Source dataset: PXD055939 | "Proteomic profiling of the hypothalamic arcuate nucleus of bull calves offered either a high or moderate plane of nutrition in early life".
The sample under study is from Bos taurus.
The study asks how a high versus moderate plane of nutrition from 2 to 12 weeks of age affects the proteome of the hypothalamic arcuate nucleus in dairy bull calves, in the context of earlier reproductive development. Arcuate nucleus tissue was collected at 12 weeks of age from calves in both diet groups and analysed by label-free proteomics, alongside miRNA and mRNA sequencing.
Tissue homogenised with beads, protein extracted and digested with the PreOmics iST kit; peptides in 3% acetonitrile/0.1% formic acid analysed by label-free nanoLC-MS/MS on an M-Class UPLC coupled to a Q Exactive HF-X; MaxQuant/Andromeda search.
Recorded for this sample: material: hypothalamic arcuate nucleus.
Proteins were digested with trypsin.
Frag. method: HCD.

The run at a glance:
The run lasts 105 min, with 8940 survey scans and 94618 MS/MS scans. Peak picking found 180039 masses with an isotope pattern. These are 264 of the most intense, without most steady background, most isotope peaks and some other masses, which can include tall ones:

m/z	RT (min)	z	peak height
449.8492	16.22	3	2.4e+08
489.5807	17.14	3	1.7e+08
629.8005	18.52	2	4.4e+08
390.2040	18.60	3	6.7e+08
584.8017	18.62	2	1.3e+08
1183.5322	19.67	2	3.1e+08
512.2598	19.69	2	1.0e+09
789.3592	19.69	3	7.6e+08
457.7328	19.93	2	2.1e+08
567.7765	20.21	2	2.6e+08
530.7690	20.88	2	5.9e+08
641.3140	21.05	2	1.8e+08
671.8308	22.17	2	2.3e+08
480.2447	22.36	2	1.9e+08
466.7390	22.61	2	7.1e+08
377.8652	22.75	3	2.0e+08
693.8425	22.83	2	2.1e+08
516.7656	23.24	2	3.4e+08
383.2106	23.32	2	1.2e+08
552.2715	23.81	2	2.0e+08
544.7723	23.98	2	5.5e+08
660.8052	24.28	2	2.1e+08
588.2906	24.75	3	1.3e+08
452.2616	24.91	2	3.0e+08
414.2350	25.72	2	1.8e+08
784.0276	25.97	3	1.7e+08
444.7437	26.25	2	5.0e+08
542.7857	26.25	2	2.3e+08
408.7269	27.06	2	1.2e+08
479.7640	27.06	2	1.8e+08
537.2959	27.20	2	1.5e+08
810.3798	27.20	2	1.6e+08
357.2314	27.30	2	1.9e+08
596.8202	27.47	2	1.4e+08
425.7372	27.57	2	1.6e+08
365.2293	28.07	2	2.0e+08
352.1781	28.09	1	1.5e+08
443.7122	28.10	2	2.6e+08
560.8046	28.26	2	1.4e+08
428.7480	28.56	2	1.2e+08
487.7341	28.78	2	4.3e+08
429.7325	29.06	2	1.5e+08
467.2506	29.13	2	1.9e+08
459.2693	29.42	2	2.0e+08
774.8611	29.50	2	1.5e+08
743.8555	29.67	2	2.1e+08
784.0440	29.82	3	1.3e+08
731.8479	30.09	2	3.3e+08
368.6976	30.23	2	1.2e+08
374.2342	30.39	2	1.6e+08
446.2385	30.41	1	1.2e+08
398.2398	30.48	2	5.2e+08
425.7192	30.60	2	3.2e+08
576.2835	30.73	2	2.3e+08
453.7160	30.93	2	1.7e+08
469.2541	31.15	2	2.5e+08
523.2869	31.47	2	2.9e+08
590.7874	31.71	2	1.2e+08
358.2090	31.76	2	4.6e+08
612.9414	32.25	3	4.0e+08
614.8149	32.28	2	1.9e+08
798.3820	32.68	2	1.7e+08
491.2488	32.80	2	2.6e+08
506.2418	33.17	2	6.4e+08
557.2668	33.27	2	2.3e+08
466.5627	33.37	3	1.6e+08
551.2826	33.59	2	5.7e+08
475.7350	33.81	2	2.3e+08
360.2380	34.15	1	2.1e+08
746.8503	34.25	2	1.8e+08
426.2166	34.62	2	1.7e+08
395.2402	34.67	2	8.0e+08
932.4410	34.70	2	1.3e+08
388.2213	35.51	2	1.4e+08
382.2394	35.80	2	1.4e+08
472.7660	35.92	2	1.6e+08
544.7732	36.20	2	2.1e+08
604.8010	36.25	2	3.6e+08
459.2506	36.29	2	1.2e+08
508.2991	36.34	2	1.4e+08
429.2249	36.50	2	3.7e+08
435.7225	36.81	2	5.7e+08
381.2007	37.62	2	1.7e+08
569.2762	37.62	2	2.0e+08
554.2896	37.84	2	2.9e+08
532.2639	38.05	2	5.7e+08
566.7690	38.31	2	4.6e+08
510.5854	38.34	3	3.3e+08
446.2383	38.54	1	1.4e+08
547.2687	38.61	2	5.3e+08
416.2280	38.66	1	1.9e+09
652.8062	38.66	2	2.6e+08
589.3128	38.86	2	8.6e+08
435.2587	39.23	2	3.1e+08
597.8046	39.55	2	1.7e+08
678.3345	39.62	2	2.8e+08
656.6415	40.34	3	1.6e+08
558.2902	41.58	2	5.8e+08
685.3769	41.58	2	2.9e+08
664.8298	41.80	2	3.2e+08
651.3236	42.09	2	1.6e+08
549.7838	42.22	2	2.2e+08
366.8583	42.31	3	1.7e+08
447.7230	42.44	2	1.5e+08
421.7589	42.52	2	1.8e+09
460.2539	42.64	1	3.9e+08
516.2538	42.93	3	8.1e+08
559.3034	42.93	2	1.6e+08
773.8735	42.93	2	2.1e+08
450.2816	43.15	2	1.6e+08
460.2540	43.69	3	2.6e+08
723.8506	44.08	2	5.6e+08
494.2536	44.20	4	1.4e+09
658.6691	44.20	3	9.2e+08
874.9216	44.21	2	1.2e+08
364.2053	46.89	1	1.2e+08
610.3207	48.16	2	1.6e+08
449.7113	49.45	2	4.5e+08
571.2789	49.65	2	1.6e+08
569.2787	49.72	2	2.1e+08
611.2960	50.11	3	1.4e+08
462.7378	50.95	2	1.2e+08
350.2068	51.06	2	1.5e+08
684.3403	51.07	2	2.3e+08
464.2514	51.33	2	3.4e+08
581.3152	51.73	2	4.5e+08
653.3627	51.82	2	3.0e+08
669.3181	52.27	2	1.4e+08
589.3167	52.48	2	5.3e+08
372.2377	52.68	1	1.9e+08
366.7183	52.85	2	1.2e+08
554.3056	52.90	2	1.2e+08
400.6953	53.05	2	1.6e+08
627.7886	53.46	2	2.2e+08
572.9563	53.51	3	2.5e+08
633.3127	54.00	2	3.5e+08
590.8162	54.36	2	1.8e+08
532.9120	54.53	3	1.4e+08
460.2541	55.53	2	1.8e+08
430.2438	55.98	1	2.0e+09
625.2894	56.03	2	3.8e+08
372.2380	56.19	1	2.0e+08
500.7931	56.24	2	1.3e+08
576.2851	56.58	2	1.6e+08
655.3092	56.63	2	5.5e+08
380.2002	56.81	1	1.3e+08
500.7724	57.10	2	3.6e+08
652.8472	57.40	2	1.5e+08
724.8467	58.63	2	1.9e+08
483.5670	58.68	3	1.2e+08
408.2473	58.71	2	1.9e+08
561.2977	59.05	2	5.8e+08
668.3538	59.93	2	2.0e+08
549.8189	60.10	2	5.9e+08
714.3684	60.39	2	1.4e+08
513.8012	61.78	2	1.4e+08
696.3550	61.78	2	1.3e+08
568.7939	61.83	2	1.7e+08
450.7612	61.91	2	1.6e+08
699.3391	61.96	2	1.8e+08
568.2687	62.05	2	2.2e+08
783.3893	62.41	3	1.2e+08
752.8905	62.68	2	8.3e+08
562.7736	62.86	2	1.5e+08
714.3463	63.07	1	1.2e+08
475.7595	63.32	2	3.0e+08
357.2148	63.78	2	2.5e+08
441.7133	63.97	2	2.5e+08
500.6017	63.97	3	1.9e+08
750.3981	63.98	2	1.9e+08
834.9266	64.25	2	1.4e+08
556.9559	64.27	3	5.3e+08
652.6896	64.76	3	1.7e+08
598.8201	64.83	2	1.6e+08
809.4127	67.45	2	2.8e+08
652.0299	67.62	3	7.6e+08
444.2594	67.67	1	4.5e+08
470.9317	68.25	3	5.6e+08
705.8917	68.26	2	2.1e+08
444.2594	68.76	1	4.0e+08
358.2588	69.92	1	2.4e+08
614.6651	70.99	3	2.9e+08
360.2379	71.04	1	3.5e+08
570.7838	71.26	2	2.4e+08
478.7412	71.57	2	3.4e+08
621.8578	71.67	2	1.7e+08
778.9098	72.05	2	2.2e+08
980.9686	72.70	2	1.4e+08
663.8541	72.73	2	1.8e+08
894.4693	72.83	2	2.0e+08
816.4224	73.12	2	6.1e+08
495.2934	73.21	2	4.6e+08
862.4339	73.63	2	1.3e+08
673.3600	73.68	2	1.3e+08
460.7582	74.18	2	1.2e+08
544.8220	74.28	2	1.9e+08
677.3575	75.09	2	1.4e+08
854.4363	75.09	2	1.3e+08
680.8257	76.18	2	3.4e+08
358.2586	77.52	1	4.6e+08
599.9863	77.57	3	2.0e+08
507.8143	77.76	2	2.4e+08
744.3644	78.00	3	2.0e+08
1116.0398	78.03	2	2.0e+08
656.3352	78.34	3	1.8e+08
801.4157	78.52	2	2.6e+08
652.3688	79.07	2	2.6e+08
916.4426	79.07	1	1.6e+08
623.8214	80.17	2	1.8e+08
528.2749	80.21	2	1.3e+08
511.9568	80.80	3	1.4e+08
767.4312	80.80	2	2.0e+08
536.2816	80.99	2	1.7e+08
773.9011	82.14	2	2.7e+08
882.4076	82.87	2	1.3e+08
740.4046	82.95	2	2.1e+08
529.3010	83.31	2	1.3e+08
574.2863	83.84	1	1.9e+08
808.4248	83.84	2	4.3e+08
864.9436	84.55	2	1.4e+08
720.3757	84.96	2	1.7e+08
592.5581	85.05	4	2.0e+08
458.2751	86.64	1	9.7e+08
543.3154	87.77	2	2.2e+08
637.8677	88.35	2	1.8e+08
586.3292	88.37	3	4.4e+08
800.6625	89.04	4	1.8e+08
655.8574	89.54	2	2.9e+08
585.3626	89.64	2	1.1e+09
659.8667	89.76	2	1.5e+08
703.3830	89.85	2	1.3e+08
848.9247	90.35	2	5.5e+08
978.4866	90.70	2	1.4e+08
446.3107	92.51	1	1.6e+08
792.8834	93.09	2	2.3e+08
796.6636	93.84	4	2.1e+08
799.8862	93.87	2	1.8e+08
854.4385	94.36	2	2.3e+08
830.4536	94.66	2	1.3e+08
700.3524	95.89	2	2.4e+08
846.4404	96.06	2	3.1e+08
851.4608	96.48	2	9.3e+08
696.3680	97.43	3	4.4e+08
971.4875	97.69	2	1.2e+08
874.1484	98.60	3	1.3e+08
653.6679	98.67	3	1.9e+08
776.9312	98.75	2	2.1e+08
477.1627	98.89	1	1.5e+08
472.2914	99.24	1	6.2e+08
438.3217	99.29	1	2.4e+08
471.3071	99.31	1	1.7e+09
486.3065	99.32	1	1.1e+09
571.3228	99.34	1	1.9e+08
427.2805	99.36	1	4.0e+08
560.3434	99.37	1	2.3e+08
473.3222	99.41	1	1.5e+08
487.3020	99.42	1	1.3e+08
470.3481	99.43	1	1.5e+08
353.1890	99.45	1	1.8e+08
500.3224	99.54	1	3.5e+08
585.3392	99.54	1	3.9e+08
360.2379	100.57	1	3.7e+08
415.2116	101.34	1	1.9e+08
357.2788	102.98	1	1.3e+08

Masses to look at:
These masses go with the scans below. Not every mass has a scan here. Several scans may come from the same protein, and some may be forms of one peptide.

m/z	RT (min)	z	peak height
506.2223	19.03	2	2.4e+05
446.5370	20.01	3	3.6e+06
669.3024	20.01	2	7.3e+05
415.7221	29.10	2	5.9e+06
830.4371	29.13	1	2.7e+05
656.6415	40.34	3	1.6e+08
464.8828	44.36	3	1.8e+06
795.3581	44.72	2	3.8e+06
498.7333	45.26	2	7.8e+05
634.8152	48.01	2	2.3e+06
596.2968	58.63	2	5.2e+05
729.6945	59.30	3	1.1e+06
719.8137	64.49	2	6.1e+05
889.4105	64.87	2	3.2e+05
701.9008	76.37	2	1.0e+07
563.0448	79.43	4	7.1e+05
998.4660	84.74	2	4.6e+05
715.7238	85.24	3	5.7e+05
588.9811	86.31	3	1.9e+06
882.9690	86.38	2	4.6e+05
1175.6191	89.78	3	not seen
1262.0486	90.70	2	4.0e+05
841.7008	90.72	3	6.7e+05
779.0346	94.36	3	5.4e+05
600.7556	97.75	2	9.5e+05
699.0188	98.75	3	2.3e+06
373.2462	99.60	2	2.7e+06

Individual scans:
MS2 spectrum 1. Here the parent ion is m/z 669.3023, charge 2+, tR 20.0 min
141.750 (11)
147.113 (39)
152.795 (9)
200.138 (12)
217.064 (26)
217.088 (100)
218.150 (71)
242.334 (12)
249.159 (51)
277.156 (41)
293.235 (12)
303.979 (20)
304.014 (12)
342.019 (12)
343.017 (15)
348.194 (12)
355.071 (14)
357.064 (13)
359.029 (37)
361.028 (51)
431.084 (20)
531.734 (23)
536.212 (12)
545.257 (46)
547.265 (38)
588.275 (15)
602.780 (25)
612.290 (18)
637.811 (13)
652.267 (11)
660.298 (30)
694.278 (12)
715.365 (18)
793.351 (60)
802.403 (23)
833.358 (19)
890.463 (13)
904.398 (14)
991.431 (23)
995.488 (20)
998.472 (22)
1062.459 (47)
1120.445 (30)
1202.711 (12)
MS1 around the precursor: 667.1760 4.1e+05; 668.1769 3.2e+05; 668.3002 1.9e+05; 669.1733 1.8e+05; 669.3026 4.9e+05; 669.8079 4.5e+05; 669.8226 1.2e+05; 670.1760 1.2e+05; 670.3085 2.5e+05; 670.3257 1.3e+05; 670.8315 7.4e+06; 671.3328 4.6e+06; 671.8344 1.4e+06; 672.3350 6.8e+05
Candidate: DEGPHSAVPDDAK
Probability: 0.99
Peaks accounted for: {"147.113": "y1", "200.138": "y2-H2O", "218.150": "y2", "536.212": "b5", "545.257": "y5", "547.265": "y11++", "602.780": "y12-H2O++", "660.298": "prec-H2O++", "694.278": "b7", "715.365": "y7", "793.351": "b8", "802.403": "y8", "1120.445": "b11"}
Probably co-isolated: YLASASTM(+15.99)DHAR, 2+, precursor 669.81. Ions: b2 277.156, b3 348.194, y7 833.358, y8 904.398, y9 991.431, y10 1062.459

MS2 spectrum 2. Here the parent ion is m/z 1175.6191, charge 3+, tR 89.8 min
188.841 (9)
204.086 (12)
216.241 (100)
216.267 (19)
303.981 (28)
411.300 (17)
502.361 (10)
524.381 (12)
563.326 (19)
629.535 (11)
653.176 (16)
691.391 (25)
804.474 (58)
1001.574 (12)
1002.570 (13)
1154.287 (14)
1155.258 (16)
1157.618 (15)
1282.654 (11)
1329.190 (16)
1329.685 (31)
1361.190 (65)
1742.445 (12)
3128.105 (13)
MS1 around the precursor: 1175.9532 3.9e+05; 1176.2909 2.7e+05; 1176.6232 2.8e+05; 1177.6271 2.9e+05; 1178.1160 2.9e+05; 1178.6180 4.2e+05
Candidate: LIQHAQIPPEDSEIITNM(+15.99)AHLGVPIVTDSTLR
Probability: 0.60
Peaks accounted for: {"563.326": "b5", "691.391": "b6", "804.474": "b7", "1001.574": "y9", "1002.570": "y9 isotope", "1154.287": "prec-CH4SO+++", "1329.190": "y25-CH4SO++", "1329.685": "b12", "1361.190": "y25++"}

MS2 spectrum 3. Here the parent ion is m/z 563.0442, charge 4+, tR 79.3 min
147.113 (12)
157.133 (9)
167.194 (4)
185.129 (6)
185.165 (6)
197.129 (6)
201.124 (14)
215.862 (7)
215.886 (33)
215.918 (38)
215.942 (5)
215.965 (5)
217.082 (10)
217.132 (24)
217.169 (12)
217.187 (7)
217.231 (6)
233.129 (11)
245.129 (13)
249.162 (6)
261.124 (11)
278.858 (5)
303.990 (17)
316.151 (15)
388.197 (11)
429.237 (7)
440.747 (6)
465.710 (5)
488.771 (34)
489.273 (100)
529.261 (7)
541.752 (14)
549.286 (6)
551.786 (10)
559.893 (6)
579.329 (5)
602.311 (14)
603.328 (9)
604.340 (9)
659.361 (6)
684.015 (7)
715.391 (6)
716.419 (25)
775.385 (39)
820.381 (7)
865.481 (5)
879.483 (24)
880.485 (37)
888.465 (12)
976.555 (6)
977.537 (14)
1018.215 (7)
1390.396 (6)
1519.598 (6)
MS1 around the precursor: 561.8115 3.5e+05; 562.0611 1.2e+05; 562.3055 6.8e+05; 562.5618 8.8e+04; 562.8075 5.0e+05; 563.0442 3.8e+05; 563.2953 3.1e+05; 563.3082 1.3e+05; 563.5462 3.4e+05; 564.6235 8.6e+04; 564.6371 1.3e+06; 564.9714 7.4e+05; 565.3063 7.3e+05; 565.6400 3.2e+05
Candidate: LAQSEYQLLTDVIPEHHQK
Probability: 0.99
Peaks accounted for: {"147.113": "y1", "157.133": "a2", "185.129": "b2", "388.197": "y6++", "529.261": "b5", "549.286": "y4", "551.786": "y9++", "602.311": "y10++", "715.391": "y12++", "775.385": "y6", "820.381": "b7", "888.465": "y7"}

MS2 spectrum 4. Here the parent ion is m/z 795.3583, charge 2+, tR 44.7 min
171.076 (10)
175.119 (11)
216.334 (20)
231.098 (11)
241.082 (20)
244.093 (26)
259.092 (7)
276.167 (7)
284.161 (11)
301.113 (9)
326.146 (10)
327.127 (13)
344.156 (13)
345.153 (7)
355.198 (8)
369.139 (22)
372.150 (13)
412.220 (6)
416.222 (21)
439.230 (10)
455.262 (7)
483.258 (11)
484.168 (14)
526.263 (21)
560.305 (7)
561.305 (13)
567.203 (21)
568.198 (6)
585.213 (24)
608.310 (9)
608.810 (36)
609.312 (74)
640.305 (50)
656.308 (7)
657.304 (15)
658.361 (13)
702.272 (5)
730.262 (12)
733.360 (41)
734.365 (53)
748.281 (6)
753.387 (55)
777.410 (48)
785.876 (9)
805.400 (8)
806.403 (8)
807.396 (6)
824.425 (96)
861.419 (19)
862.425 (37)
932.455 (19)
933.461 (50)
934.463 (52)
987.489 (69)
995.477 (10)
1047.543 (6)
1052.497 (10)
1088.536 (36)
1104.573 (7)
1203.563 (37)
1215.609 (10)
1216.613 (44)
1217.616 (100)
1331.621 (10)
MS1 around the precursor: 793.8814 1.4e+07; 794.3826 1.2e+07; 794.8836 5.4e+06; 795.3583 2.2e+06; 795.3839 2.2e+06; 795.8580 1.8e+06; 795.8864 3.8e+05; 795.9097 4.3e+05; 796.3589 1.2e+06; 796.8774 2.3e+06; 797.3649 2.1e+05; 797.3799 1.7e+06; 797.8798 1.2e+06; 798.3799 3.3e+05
Candidate: EEQDTYALNSYTR
Probability: 0.99
Peaks accounted for: {"175.119": "y1", "231.098": "a2", "241.082": "b2-H2O", "259.092": "b2", "276.167": "y2", "369.139": "b3-H2O", "439.230": "y3", "484.168": "b4-H2O", "526.263": "y4", "585.213": "b5-H2O", "640.305": "y5", "657.304": "y11-H2O++", "748.281": "b6-H2O", "753.387": "y6", "807.396": "y7-NH3", "824.425": "y7", "987.489": "y8", "1088.536": "y9", "1203.563": "y10", "1331.621": "y11"}

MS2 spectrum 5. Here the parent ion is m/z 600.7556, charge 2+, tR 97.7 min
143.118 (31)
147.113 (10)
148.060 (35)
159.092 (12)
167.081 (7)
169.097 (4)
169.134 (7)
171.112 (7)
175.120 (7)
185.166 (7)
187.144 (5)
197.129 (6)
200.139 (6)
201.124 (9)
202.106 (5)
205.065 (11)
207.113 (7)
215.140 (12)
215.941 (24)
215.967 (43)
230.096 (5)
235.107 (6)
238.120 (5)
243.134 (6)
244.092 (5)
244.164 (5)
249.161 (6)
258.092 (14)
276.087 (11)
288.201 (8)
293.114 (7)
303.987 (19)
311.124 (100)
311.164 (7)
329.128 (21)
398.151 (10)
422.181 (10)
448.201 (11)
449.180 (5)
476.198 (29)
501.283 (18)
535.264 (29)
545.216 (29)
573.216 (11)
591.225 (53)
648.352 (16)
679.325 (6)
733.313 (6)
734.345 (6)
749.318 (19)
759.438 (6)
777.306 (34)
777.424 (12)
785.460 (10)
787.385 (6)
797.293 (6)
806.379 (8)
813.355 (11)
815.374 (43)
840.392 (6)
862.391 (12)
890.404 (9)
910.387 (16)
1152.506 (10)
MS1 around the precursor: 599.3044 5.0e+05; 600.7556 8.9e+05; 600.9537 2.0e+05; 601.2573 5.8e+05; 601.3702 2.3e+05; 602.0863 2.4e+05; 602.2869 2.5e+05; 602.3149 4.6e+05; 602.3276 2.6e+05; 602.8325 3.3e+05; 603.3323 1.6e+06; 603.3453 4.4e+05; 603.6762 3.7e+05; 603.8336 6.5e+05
Candidate: PC(+57.02)AFDWIYE
Probability: 0.99
Peaks accounted for: {"148.060": "y1", "159.092": "imm W", "230.096": "a2", "258.092": "b2", "293.114": "y2-H2O", "311.124": "y2", "329.128": "b3", "448.201": "a4", "449.180": "internal-FDW", "476.198": "b4", "573.216": "b5-H2O", "591.225": "b5", "777.306": "b6"}

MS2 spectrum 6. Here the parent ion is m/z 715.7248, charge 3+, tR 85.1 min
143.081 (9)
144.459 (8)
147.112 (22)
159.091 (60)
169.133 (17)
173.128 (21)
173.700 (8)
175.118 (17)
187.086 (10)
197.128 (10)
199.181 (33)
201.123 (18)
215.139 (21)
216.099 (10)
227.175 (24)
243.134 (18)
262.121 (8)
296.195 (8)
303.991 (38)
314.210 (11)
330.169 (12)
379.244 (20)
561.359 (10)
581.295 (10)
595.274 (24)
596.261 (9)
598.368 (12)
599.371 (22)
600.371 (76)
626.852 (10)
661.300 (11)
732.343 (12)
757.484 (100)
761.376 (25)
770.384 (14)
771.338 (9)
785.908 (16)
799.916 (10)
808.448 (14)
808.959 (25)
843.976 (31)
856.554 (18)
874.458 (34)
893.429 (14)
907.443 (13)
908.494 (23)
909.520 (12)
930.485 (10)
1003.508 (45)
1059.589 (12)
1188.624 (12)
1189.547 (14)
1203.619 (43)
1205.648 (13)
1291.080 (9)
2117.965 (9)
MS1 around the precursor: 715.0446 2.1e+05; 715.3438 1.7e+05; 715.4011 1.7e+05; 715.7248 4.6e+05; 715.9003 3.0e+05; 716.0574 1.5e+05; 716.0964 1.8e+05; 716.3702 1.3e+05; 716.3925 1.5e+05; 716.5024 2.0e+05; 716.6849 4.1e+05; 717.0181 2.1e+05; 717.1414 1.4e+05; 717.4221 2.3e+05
Candidate: AAWEAGRFGNEVVPVTITVK selected as M+1
Probability: 0.90
Peaks accounted for: {"143.081": "b2", "147.112": "y1", "159.091": "imm W", "296.195": "internal-VVP", "379.244": "y7++", "561.359": "y5", "595.274": "b11++", "757.484": "y7", "808.448": "y15++", "843.976": "y16++", "856.554": "y8", "908.494": "y17++", "1189.547": "b11"}

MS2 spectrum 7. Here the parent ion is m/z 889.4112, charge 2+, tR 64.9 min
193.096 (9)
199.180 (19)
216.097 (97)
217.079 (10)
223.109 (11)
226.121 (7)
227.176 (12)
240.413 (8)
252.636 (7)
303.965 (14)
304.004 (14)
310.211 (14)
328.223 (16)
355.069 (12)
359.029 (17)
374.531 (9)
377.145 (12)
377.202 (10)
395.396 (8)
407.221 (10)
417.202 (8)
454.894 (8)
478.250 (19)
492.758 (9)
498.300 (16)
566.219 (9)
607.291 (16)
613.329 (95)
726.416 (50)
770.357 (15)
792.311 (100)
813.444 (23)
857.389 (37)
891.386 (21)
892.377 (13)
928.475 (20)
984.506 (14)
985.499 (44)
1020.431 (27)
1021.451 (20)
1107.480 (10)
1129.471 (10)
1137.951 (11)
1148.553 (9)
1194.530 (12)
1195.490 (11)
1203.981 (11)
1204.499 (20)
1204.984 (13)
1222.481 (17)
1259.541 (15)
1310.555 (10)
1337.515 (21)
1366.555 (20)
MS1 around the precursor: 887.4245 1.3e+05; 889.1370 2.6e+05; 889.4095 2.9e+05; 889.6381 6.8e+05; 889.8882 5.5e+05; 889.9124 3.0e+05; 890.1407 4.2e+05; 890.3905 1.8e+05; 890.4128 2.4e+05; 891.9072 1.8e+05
Candidate: LLTLDSDEVPEAC(+57.02)C(+57.02)R
Probability: 0.99
Peaks accounted for: {"199.180": "a2", "227.176": "b2", "310.211": "b3-H2O", "328.223": "b3", "417.202": "internal-TLDS", "566.219": "y4", "792.311": "y6", "891.386": "y7", "1020.431": "y8", "1222.481": "y10", "1337.515": "y11"}
Probably co-isolated: RLLDDISNGYDDSEEGGHTLGDSSYSYETTEK, 4+, precursor 889.14. Ions: y3 377.202, y4 478.250, y5 607.291, b5 613.329, b6 726.416, y6 770.357, b7 813.444, y7 857.389, y9 1107.480

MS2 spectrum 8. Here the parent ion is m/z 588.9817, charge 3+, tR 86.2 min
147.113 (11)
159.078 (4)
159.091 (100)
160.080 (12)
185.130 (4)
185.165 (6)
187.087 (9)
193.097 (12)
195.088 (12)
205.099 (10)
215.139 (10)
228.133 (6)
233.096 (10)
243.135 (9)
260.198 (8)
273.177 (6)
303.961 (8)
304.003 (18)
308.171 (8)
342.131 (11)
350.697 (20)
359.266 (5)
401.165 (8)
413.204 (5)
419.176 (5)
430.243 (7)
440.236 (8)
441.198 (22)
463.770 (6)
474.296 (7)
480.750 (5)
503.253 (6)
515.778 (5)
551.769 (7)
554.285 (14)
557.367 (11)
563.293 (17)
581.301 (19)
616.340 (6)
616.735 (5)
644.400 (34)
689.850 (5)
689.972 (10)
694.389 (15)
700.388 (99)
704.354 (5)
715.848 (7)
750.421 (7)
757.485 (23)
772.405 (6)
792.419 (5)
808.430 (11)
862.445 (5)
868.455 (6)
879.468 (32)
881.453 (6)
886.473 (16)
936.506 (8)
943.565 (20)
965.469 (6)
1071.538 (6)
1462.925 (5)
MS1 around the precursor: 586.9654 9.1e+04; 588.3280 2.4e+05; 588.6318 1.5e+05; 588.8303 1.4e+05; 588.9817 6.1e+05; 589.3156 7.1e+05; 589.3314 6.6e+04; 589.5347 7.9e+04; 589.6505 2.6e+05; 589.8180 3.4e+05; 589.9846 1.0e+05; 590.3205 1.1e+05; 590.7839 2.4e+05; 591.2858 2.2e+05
Candidate: GHISSVLNAWPEDVIK
Probability: 0.99
Peaks accounted for: {"147.113": "y1", "159.091": "imm W", "195.088": "b2", "228.133": "internal-LN", "260.198": "y2", "308.171": "b3", "342.131": "internal-PED", "350.697": "y6++", "359.266": "y3", "440.236": "b9++", "441.198": "internal-PEDV", "474.296": "y4", "554.285": "internal-PEDVI", "563.293": "b6-H2O", "581.301": "b6", "694.389": "b7", "700.388": "y6", "808.430": "b8", "862.445": "b9-NH3", "868.455": "y7-H2O", "879.468": "b9", "886.473": "y7", "1071.538": "y9"}
Probably co-isolated: MTWISPVTLK, 2+, precursor 588.33. Ions: b2 233.096, b3 419.176, y5 557.367, y6 644.400, y7 757.485, y8 943.565

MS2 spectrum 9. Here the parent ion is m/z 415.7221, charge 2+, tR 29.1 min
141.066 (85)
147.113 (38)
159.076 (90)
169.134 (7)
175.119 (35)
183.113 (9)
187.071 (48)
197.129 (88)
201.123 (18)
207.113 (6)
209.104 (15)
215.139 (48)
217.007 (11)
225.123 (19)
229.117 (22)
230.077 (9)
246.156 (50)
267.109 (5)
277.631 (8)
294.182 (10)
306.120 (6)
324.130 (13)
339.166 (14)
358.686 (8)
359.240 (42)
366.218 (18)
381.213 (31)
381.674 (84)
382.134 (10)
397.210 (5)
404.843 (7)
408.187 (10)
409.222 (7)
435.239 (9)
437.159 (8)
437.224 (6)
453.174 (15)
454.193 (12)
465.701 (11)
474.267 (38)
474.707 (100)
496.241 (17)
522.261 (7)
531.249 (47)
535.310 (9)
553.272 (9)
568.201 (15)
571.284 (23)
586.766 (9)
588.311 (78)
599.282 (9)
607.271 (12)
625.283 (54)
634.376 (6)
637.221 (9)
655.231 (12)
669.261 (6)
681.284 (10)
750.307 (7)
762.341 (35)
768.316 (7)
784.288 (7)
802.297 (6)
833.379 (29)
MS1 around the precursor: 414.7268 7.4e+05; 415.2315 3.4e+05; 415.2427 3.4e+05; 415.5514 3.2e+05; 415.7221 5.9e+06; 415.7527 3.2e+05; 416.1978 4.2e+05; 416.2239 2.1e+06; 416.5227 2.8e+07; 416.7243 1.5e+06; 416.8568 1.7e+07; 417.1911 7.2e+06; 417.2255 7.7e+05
Candidate: ELNDLAR
Probability: 0.99
Peaks accounted for: {"175.119": "y1", "215.139": "a2", "225.123": "b2-H2O", "246.156": "y2", "339.166": "b3-H2O", "359.240": "y3", "454.193": "b4-H2O", "474.267": "y4", "571.284": "y5-NH3", "588.311": "y5"}
Probably co-isolated: GEIDAHEDSFK, 3+, precursor 416.52. Ions: y1 147.113, b2 187.071, y2 294.182, y3 381.213, y4 496.241, y5 625.283, y6 762.341, y7 833.379

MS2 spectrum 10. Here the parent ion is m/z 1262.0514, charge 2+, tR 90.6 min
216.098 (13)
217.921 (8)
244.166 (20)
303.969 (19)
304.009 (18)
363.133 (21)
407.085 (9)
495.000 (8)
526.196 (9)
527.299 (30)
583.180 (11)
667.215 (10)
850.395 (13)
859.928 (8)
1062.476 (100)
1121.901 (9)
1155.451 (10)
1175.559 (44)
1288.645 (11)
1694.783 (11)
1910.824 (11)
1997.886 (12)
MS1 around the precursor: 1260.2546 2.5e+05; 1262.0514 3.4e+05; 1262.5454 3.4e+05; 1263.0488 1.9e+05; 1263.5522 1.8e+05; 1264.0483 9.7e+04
Candidate: SQM(+15.99)YSTDYDQILPDC(+57.02)YPWPK
Probability: 0.99
Peaks accounted for: {"216.098": "b2", "244.166": "y2", "363.133": "b3", "526.196": "b4", "527.299": "y4", "850.395": "y6", "1062.476": "y8", "1175.559": "y9", "1288.645": "y10", "1694.783": "y13", "1997.886": "y16"}

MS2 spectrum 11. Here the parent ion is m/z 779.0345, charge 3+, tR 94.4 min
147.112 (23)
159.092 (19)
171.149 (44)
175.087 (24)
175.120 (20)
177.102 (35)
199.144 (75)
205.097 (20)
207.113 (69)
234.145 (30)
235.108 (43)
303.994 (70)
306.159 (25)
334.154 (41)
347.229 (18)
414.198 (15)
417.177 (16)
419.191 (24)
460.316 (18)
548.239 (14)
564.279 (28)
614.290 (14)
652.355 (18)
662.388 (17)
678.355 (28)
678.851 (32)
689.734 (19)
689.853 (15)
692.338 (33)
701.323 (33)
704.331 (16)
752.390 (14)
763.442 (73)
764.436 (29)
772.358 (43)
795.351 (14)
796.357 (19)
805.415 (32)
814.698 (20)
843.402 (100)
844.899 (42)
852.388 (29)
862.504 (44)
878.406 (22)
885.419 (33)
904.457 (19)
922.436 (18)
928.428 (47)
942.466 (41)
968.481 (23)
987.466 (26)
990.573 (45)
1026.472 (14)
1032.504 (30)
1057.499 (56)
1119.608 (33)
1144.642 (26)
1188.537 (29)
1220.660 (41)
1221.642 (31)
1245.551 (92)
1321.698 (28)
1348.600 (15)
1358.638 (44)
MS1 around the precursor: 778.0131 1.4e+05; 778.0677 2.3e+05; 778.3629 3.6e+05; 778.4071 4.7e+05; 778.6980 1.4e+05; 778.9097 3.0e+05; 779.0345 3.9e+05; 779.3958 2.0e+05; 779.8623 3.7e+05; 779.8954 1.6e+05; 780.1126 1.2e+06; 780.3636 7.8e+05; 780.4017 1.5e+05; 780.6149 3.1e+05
Candidate: no reliable match
Seems to contain ions of: VVIGMDVAASEFYR, 2+, precursor 778.89. Ions: y1 175.120, b2 199.144, y4 614.290, y5 701.323, y6 772.358, y7 843.402, y8 942.466, y9 1057.499, y10 1188.537, y11 1245.551, y12 1358.638

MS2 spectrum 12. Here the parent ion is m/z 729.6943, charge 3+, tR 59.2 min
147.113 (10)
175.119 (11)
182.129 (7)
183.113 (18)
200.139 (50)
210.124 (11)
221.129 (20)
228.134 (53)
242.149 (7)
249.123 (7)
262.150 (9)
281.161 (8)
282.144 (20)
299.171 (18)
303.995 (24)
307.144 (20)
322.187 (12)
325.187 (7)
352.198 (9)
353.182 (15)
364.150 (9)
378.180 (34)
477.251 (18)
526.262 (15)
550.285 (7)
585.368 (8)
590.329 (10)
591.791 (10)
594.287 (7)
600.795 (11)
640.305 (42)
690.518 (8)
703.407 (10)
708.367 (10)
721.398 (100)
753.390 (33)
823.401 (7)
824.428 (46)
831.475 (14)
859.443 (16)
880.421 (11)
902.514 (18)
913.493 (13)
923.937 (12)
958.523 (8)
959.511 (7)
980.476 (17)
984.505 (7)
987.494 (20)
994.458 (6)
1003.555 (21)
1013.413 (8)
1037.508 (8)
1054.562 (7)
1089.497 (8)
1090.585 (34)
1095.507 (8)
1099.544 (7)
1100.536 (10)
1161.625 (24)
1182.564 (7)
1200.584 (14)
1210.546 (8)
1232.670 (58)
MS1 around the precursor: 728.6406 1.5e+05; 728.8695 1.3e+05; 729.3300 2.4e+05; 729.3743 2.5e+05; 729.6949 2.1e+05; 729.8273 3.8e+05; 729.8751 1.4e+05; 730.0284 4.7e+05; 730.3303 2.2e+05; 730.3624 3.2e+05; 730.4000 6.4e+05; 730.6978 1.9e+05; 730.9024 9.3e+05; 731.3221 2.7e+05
Against scan 4, the neutral mass is about 597.36 Da heavier. Recurring here: scan 4's y1, y4, y5, y6, y7 and y8.
Candidate: LNITREEQDTYALNSYTR
Probability: 0.99
Peaks accounted for: {"175.119": "y1", "200.139": "a2", "210.124": "b2-H2O", "228.134": "b2", "526.262": "y4", "591.791": "b10-H2O++", "600.795": "b10++", "640.305": "y5", "753.390": "y6", "824.428": "y7", "923.937": "y15++", "980.476": "y16++", "984.505": "b8", "987.494": "y8", "1037.508": "y17++", "1099.544": "b9", "1182.564": "b10-H2O", "1200.584": "b10"}
Probably co-isolated: QVAASTAQLLVAC(+57.02)K, 2+, precursor 730.40. Ions: y1 147.113, b3 299.171, y2 307.144, y3 378.180, y4 477.251, y7 831.475, y8 902.514, y11 1161.625, y12 1232.670

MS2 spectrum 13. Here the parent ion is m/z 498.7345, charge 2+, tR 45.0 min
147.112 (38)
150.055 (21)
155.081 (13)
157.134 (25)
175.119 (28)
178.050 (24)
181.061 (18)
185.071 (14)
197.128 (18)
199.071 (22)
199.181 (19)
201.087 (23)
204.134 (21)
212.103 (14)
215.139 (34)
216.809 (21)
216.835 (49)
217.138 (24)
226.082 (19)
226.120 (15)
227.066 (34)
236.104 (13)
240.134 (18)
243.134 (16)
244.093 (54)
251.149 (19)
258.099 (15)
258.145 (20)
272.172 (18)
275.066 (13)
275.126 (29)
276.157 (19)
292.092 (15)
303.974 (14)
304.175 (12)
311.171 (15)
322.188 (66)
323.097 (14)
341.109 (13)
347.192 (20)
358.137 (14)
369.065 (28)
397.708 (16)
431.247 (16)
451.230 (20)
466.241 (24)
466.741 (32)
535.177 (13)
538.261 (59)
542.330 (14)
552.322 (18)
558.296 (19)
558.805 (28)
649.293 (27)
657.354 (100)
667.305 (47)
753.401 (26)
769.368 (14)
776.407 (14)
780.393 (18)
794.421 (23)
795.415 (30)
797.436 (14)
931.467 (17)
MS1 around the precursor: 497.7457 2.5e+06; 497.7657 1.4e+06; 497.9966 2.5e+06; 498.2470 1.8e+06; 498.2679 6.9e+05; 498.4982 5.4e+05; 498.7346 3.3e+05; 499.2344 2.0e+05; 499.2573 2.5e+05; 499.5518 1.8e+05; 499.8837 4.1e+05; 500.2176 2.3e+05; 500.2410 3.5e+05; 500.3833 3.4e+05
Candidate: ESLESEFR
Probability: 0.99
Peaks accounted for: {"175.119": "y1", "199.071": "b2-H2O", "304.175": "y2-H2O", "322.188": "y2", "451.230": "y3", "538.261": "y4", "649.293": "y5-H2O", "667.305": "y5", "780.393": "y6"}

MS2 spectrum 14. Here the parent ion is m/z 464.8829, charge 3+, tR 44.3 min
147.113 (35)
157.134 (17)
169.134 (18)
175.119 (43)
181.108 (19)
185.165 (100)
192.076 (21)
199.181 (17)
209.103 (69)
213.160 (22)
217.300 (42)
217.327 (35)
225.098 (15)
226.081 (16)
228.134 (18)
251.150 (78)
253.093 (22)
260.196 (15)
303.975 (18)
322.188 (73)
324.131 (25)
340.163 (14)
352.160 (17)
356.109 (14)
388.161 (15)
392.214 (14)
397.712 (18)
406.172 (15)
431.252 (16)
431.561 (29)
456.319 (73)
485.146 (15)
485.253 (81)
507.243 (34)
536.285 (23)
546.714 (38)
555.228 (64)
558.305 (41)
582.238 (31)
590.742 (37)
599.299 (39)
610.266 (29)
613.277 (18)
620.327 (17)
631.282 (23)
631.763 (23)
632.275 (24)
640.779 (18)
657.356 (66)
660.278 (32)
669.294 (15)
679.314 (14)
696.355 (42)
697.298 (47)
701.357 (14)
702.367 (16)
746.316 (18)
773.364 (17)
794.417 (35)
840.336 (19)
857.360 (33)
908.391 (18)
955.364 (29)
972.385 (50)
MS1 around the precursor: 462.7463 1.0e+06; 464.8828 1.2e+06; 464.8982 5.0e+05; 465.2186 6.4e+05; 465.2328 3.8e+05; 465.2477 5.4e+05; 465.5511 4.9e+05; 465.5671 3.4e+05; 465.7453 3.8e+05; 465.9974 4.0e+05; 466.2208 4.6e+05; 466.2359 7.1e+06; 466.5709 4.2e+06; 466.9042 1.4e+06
Candidate: LVAHDC(+57.02)PN(+0.98)YFR
Probability: 0.65
Peaks accounted for: {"175.119": "y1", "185.165": "a2", "213.160": "b2", "322.188": "y2", "324.131": "internal-AHD", "485.253": "y3", "536.285": "b5", "546.714": "y8-NH3++", "555.228": "y8++", "582.238": "y9-NH3++", "590.742": "y9++", "631.282": "y10-H2O++", "631.763": "y10-NH3++", "840.336": "y6-NH3", "857.360": "y6", "908.391": "b8", "955.364": "y7-NH3", "972.385": "y7"}

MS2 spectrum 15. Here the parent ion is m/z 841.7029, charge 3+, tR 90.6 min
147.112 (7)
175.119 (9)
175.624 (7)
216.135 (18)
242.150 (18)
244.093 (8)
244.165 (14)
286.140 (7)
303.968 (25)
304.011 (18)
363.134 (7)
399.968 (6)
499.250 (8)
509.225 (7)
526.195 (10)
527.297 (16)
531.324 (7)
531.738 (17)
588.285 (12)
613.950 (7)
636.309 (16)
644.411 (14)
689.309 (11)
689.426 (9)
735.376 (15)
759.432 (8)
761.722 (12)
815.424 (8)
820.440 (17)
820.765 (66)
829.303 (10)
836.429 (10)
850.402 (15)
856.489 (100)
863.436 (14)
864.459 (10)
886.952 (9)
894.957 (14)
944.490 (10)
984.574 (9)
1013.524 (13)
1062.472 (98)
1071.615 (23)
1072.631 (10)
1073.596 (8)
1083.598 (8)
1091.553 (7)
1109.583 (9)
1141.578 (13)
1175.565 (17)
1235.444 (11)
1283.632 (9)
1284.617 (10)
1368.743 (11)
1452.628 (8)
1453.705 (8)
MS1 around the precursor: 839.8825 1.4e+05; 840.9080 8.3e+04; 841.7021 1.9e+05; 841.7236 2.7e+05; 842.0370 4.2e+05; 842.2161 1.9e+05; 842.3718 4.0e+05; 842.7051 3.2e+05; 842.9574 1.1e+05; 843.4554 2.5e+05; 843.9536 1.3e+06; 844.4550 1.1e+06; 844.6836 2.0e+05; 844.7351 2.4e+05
The same neutral mass as scan 10, at another charge and at about the same time. Recurring here: scan 10's b3, b4, y2, y4, y6, y8 and y9.
Candidate: SQM(+15.99)YSTDYDQILPDC(+57.02)YPWPK
Probability: 0.99
Peaks accounted for: {"147.112": "y1", "244.165": "y2", "363.134": "b3", "526.195": "b4", "527.297": "y4", "531.738": "y8++", "588.285": "y9++", "636.309": "y10-NH3++", "829.303": "b7", "850.402": "y6", "1062.472": "y8", "1175.565": "y9", "1235.444": "b10"}

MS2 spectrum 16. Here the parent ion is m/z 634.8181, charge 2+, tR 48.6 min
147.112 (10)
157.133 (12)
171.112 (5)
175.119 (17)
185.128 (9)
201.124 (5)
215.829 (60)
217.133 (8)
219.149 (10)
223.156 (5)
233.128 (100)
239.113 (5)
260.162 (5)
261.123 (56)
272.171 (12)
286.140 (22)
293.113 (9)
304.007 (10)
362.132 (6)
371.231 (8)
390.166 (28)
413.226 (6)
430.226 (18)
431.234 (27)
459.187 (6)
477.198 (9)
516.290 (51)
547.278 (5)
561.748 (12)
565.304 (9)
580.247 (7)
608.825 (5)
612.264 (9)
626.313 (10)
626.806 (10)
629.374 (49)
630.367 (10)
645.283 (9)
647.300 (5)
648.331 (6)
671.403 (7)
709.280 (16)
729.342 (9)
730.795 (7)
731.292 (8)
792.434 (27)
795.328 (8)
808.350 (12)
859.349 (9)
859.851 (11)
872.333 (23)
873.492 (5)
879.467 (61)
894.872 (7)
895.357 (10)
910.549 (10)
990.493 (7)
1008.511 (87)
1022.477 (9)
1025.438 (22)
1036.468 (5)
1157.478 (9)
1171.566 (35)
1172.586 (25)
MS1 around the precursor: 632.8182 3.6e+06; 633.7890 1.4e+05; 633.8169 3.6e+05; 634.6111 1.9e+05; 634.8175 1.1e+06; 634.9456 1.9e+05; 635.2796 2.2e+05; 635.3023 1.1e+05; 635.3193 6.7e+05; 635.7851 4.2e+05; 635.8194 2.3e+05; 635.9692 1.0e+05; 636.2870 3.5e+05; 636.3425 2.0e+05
Candidate: PYESYIGANVR
Probability: 0.99
Peaks accounted for: {"171.112": "internal-IG", "175.119": "y1", "233.128": "a2", "261.123": "b2", "293.113": "internal-YE", "390.166": "b3", "431.234": "y8-H2O++", "459.187": "b4-H2O", "477.198": "b4", "516.290": "y5", "629.374": "y6", "792.434": "y7", "879.467": "y8", "990.493": "y9-H2O", "1008.511": "y9", "1171.566": "y10"}

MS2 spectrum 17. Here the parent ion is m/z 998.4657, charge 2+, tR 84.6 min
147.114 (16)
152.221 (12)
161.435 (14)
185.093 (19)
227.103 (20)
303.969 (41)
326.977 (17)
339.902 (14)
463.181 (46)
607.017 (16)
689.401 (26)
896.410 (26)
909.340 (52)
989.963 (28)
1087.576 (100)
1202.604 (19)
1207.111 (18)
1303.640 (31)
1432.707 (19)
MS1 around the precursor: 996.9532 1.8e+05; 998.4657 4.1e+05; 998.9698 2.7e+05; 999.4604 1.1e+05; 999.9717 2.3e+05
Candidate: PSYDTETDPSEGLMNVLK
Probability: 0.90
Peaks accounted for: {"147.114": "y1", "185.093": "b2", "463.181": "b4", "909.340": "b8", "989.963": "prec-NH3++", "1087.576": "y10", "1202.604": "y11", "1303.640": "y12", "1432.707": "y13"}

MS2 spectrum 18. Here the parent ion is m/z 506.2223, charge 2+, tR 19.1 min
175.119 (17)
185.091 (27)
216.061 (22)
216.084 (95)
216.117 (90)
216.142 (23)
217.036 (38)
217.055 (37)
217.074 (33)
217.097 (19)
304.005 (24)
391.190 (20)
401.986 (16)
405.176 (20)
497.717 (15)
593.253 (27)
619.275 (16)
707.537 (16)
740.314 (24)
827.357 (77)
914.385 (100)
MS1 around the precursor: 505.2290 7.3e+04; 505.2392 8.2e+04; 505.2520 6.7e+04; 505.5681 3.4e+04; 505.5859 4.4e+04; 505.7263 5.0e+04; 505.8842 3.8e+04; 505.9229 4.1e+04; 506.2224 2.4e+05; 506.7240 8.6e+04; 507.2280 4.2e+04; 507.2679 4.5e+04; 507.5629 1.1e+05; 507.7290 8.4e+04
Candidate: PSSFSDSER
Probability: 0.99
Peaks accounted for: {"175.119": "y1", "185.091": "b2", "391.190": "y3", "405.176": "y7-H2O++", "593.253": "y5", "740.314": "y6", "827.357": "y7", "914.385": "y8"}

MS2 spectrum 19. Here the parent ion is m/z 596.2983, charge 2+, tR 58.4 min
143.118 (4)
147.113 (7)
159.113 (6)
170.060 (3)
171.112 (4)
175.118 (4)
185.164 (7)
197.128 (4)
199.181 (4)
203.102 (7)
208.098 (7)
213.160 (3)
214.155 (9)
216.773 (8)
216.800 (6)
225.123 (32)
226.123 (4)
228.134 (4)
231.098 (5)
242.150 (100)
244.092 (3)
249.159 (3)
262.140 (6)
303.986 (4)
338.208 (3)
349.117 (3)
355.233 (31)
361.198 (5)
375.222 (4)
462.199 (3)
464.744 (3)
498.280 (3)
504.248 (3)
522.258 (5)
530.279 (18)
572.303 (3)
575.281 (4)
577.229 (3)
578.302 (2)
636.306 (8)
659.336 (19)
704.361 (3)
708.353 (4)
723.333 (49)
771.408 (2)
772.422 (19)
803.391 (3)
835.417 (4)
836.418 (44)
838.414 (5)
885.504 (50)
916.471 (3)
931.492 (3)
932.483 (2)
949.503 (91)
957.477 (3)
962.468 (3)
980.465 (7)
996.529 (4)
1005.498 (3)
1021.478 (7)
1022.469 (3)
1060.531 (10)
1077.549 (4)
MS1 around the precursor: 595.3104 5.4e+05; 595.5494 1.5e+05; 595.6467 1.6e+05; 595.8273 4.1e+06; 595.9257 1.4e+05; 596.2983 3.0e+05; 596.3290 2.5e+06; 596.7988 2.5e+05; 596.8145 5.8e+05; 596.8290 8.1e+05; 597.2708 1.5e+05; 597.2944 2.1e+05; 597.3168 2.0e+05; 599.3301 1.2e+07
Candidate: VAGEDM(+15.99)LVWR
Probability: 0.90
Peaks accounted for: {"143.118": "a2", "171.112": "b2", "175.118": "y1", "228.134": "b3", "361.198": "y2", "771.408": "y6-CH4SO", "835.417": "y6", "957.477": "y8-CH4SO", "1021.478": "y8"}
Probably co-isolated: IQLISNM(+15.99)LDK, 2+, precursor 595.83. Ions: y1 147.113, b2 242.150, y2 262.140, b3 355.233, y3 375.222, y4 522.258, y5 636.306, y6 723.333, y7 836.418, y8 949.503

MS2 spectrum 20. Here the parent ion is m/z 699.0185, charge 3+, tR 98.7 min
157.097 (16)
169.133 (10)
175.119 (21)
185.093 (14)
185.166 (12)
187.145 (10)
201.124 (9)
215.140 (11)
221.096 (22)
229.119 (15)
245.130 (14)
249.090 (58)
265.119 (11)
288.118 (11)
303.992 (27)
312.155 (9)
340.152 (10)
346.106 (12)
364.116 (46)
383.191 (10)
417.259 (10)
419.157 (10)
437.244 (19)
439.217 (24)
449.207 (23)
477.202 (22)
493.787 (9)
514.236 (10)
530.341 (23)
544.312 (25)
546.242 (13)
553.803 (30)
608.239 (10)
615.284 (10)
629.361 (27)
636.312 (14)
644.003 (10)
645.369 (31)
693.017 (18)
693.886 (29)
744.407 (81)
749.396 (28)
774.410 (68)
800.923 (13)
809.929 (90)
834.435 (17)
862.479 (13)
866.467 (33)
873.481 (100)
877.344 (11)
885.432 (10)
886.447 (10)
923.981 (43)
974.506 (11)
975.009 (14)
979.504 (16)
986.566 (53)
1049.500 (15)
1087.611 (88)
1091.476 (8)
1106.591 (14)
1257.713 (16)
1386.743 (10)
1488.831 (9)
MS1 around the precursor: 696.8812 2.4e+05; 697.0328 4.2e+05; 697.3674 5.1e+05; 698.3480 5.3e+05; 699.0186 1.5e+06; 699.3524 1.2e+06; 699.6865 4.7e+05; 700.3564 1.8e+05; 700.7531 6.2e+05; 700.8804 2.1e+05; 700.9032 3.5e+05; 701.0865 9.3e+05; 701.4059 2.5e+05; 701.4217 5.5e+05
Candidate: M(+15.99)TDIMTEGITIVEDINKR
Probability: 0.99
Peaks accounted for: {"175.119": "y1", "185.093": "b2-CH4SO", "187.145": "internal-IT-CO", "201.124": "internal-DI-CO", "215.140": "internal-IT", "221.096": "a2", "229.119": "internal-DI", "245.130": "internal-IM", "249.090": "b2", "288.118": "internal-TEG", "346.106": "b3-H2O", "364.116": "b3", "417.259": "y3", "419.157": "internal-MTEG", "437.244": "y7++", "449.207": "a4", "477.202": "b4", "493.787": "y8++", "530.341": "y4", "544.312": "y9++", "608.239": "b5", "629.361": "y11++", "645.369": "y5", "693.017": "prec-H2O+++", "693.886": "y12++", "744.407": "y13++", "774.410": "y6", "800.923": "y14-H2O++", "809.929": "y14++", "866.467": "y15++", "873.481": "y7", "877.344": "b8-H2O", "923.981": "y16++", "974.506": "y17++", "975.009": "y17++ isotope", "986.566": "y8", "1087.611": "y9", "1091.476": "b10-H2O", "1257.713": "y11", "1386.743": "y12"}

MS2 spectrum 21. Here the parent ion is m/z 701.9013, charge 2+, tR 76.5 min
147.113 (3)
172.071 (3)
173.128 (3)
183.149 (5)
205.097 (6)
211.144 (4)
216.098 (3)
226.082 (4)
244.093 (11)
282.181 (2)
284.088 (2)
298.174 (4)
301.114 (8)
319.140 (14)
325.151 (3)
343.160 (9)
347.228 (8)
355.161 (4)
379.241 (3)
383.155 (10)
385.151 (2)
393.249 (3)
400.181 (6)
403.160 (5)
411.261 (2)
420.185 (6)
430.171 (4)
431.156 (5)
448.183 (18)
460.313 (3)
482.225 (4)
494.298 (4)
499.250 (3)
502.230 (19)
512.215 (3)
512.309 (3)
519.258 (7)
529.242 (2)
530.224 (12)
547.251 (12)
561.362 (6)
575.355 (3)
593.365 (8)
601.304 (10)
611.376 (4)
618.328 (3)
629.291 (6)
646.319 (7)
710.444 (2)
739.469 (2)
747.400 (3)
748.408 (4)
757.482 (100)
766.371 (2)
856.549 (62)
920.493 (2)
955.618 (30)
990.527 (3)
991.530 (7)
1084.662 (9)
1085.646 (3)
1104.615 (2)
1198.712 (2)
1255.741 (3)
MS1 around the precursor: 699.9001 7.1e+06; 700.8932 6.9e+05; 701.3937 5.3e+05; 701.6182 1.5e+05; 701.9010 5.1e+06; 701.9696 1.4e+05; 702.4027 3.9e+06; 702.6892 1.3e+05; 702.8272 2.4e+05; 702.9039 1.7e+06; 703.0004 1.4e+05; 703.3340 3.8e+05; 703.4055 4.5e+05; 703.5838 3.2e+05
Candidate: FGNEVVPVTITVK
Probability: 0.99
Peaks accounted for: {"147.113": "y1", "172.071": "internal-GN", "205.097": "b2", "216.098": "internal-NE-CO", "226.082": "internal-NE-H2O", "244.093": "internal-NE", "298.174": "internal-PVT", "301.114": "internal-GNE", "319.140": "b3", "325.151": "internal-NEV-H2O", "343.160": "internal-NEV", "347.228": "y3", "379.241": "y7++", "400.181": "internal-GNEV", "411.261": "internal-PVTI", "420.185": "a4", "430.171": "b4-H2O", "431.156": "b4-NH3", "448.183": "b4", "460.313": "y4", "512.309": "internal-PVTIT", "519.258": "a5", "529.242": "b5-H2O", "530.224": "b5-NH3", "547.251": "b5", "561.362": "y5", "611.376": "internal-PVTITV", "618.328": "a6", "629.291": "b6-NH3", "646.319": "b6", "739.469": "y7-H2O", "757.482": "y7", "856.549": "y8", "955.618": "y9", "1084.662": "y10", "1198.712": "y11"}

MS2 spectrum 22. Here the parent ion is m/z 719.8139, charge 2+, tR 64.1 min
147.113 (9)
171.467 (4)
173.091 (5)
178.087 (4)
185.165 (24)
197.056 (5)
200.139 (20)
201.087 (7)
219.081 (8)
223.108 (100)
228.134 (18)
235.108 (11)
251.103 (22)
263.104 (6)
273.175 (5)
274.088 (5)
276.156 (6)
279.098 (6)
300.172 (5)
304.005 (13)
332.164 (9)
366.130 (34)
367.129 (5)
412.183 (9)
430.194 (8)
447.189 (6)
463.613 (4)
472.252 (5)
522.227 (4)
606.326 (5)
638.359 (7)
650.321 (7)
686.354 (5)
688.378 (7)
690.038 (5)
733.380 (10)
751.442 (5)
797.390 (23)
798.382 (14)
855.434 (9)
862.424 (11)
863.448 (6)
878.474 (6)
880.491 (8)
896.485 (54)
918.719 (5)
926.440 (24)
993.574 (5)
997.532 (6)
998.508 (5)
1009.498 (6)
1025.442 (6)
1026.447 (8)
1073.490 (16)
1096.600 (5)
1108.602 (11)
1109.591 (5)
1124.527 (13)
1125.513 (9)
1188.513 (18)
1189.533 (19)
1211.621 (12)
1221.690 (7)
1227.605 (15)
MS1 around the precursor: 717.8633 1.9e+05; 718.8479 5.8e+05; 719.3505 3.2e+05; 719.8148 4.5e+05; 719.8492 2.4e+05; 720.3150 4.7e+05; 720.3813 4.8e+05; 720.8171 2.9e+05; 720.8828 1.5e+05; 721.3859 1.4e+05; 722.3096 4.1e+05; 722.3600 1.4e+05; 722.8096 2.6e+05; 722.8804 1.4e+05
Candidate: SYDFEFM(+15.99)QVEK
Probability: 0.99
Peaks accounted for: {"147.113": "y1", "223.108": "a2", "251.103": "b2", "276.156": "y2", "366.130": "b3", "650.321": "y5", "797.390": "y6", "926.440": "y7", "1009.498": "y8-CH4SO", "1073.490": "y8", "1124.527": "y9-CH4SO", "1188.513": "y9"}

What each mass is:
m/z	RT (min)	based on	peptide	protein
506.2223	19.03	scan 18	PSSFSDSER	LEMD2
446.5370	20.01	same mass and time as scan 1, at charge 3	DEGPHSAVPDDAK	NAP1L5
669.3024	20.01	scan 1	DEGPHSAVPDDAK	NAP1L5
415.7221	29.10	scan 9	ELNDLAR	UBE2D2
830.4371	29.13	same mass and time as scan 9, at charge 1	ELNDLAR	UBE2D2
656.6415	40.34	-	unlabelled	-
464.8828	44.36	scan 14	LVAHDC(+57.02)PN(+0.98)YFR (uncertain)	AKR7A2, if the peptide is right
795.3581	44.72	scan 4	EEQDTYALNSYTR	ACAT1
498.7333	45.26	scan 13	ESLESEFR	EXOC7
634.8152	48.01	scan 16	PYESYIGANVR	VPS26A
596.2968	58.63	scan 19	VAGEDM(+15.99)LVWR	LEMD2
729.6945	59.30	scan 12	LNITREEQDTYALNSYTR	ACAT1
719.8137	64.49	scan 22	SYDFEFM(+15.99)QVEK	VPS26A
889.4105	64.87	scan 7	LLTLDSDEVPEAC(+57.02)C(+57.02)R	TSPAN18
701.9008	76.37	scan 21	FGNEVVPVTITVK	ACAT1
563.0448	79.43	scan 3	LAQSEYQLLTDVIPEHHQK	EXOC7
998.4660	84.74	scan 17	PSYDTETDPSEGLMNVLK	CACYBP
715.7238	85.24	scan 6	AAWEAGRFGNEVVPVTITVK selected as M+1	ACAT1
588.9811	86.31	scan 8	GHISSVLNAWPEDVIK	ME1
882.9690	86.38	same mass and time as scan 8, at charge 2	GHISSVLNAWPEDVIK	ME1
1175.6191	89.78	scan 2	LIQHAQIPPEDSEIITNM(+15.99)AHLGVPIVTDSTLR (uncertain)	STXBP1, if the peptide is right
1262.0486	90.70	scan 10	SQM(+15.99)YSTDYDQILPDC(+57.02)YPWPK	ME1
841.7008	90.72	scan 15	SQM(+15.99)YSTDYDQILPDC(+57.02)YPWPK	ME1
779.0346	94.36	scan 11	unlabelled	-
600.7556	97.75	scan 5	PC(+57.02)AFDWIYE	NME2
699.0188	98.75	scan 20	M(+15.99)TDIMTEGITIVEDINKR	STXBP1
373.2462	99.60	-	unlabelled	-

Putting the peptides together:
- Scans 3 and 13: 2 peptides of Exocyst complex component 7 (EXOC7, A0A3Q1MNT5). These scans cover residues 213-220 and 388-406 of its 749 residues.
- Scans 4, 6, 12 and 21: 4 peptides of Acetyl-CoA acetyltransferase, mitochondrial (ACAT1, Q29RZ0). These scans cover residues 199-216 and 219-238 of its 422 residues.
- Scans 8, 10 and 15: 2 peptides of Malic enzyme (ME1, B8Y898). These scans cover residues 131-146 and 542-561 of its 571 residues.
- Scans 16 and 22: 2 peptides of Vacuolar protein sorting-associated protein 26A (VPS26A, Q0VD53). These scans cover residues 106-127 of its 327 residues.
- Scans 18 and 19: 2 peptides of LEM domain-containing protein 2 (LEMD2, E1B828). These scans cover residues 474-483 and 487-495 of its 495 residues.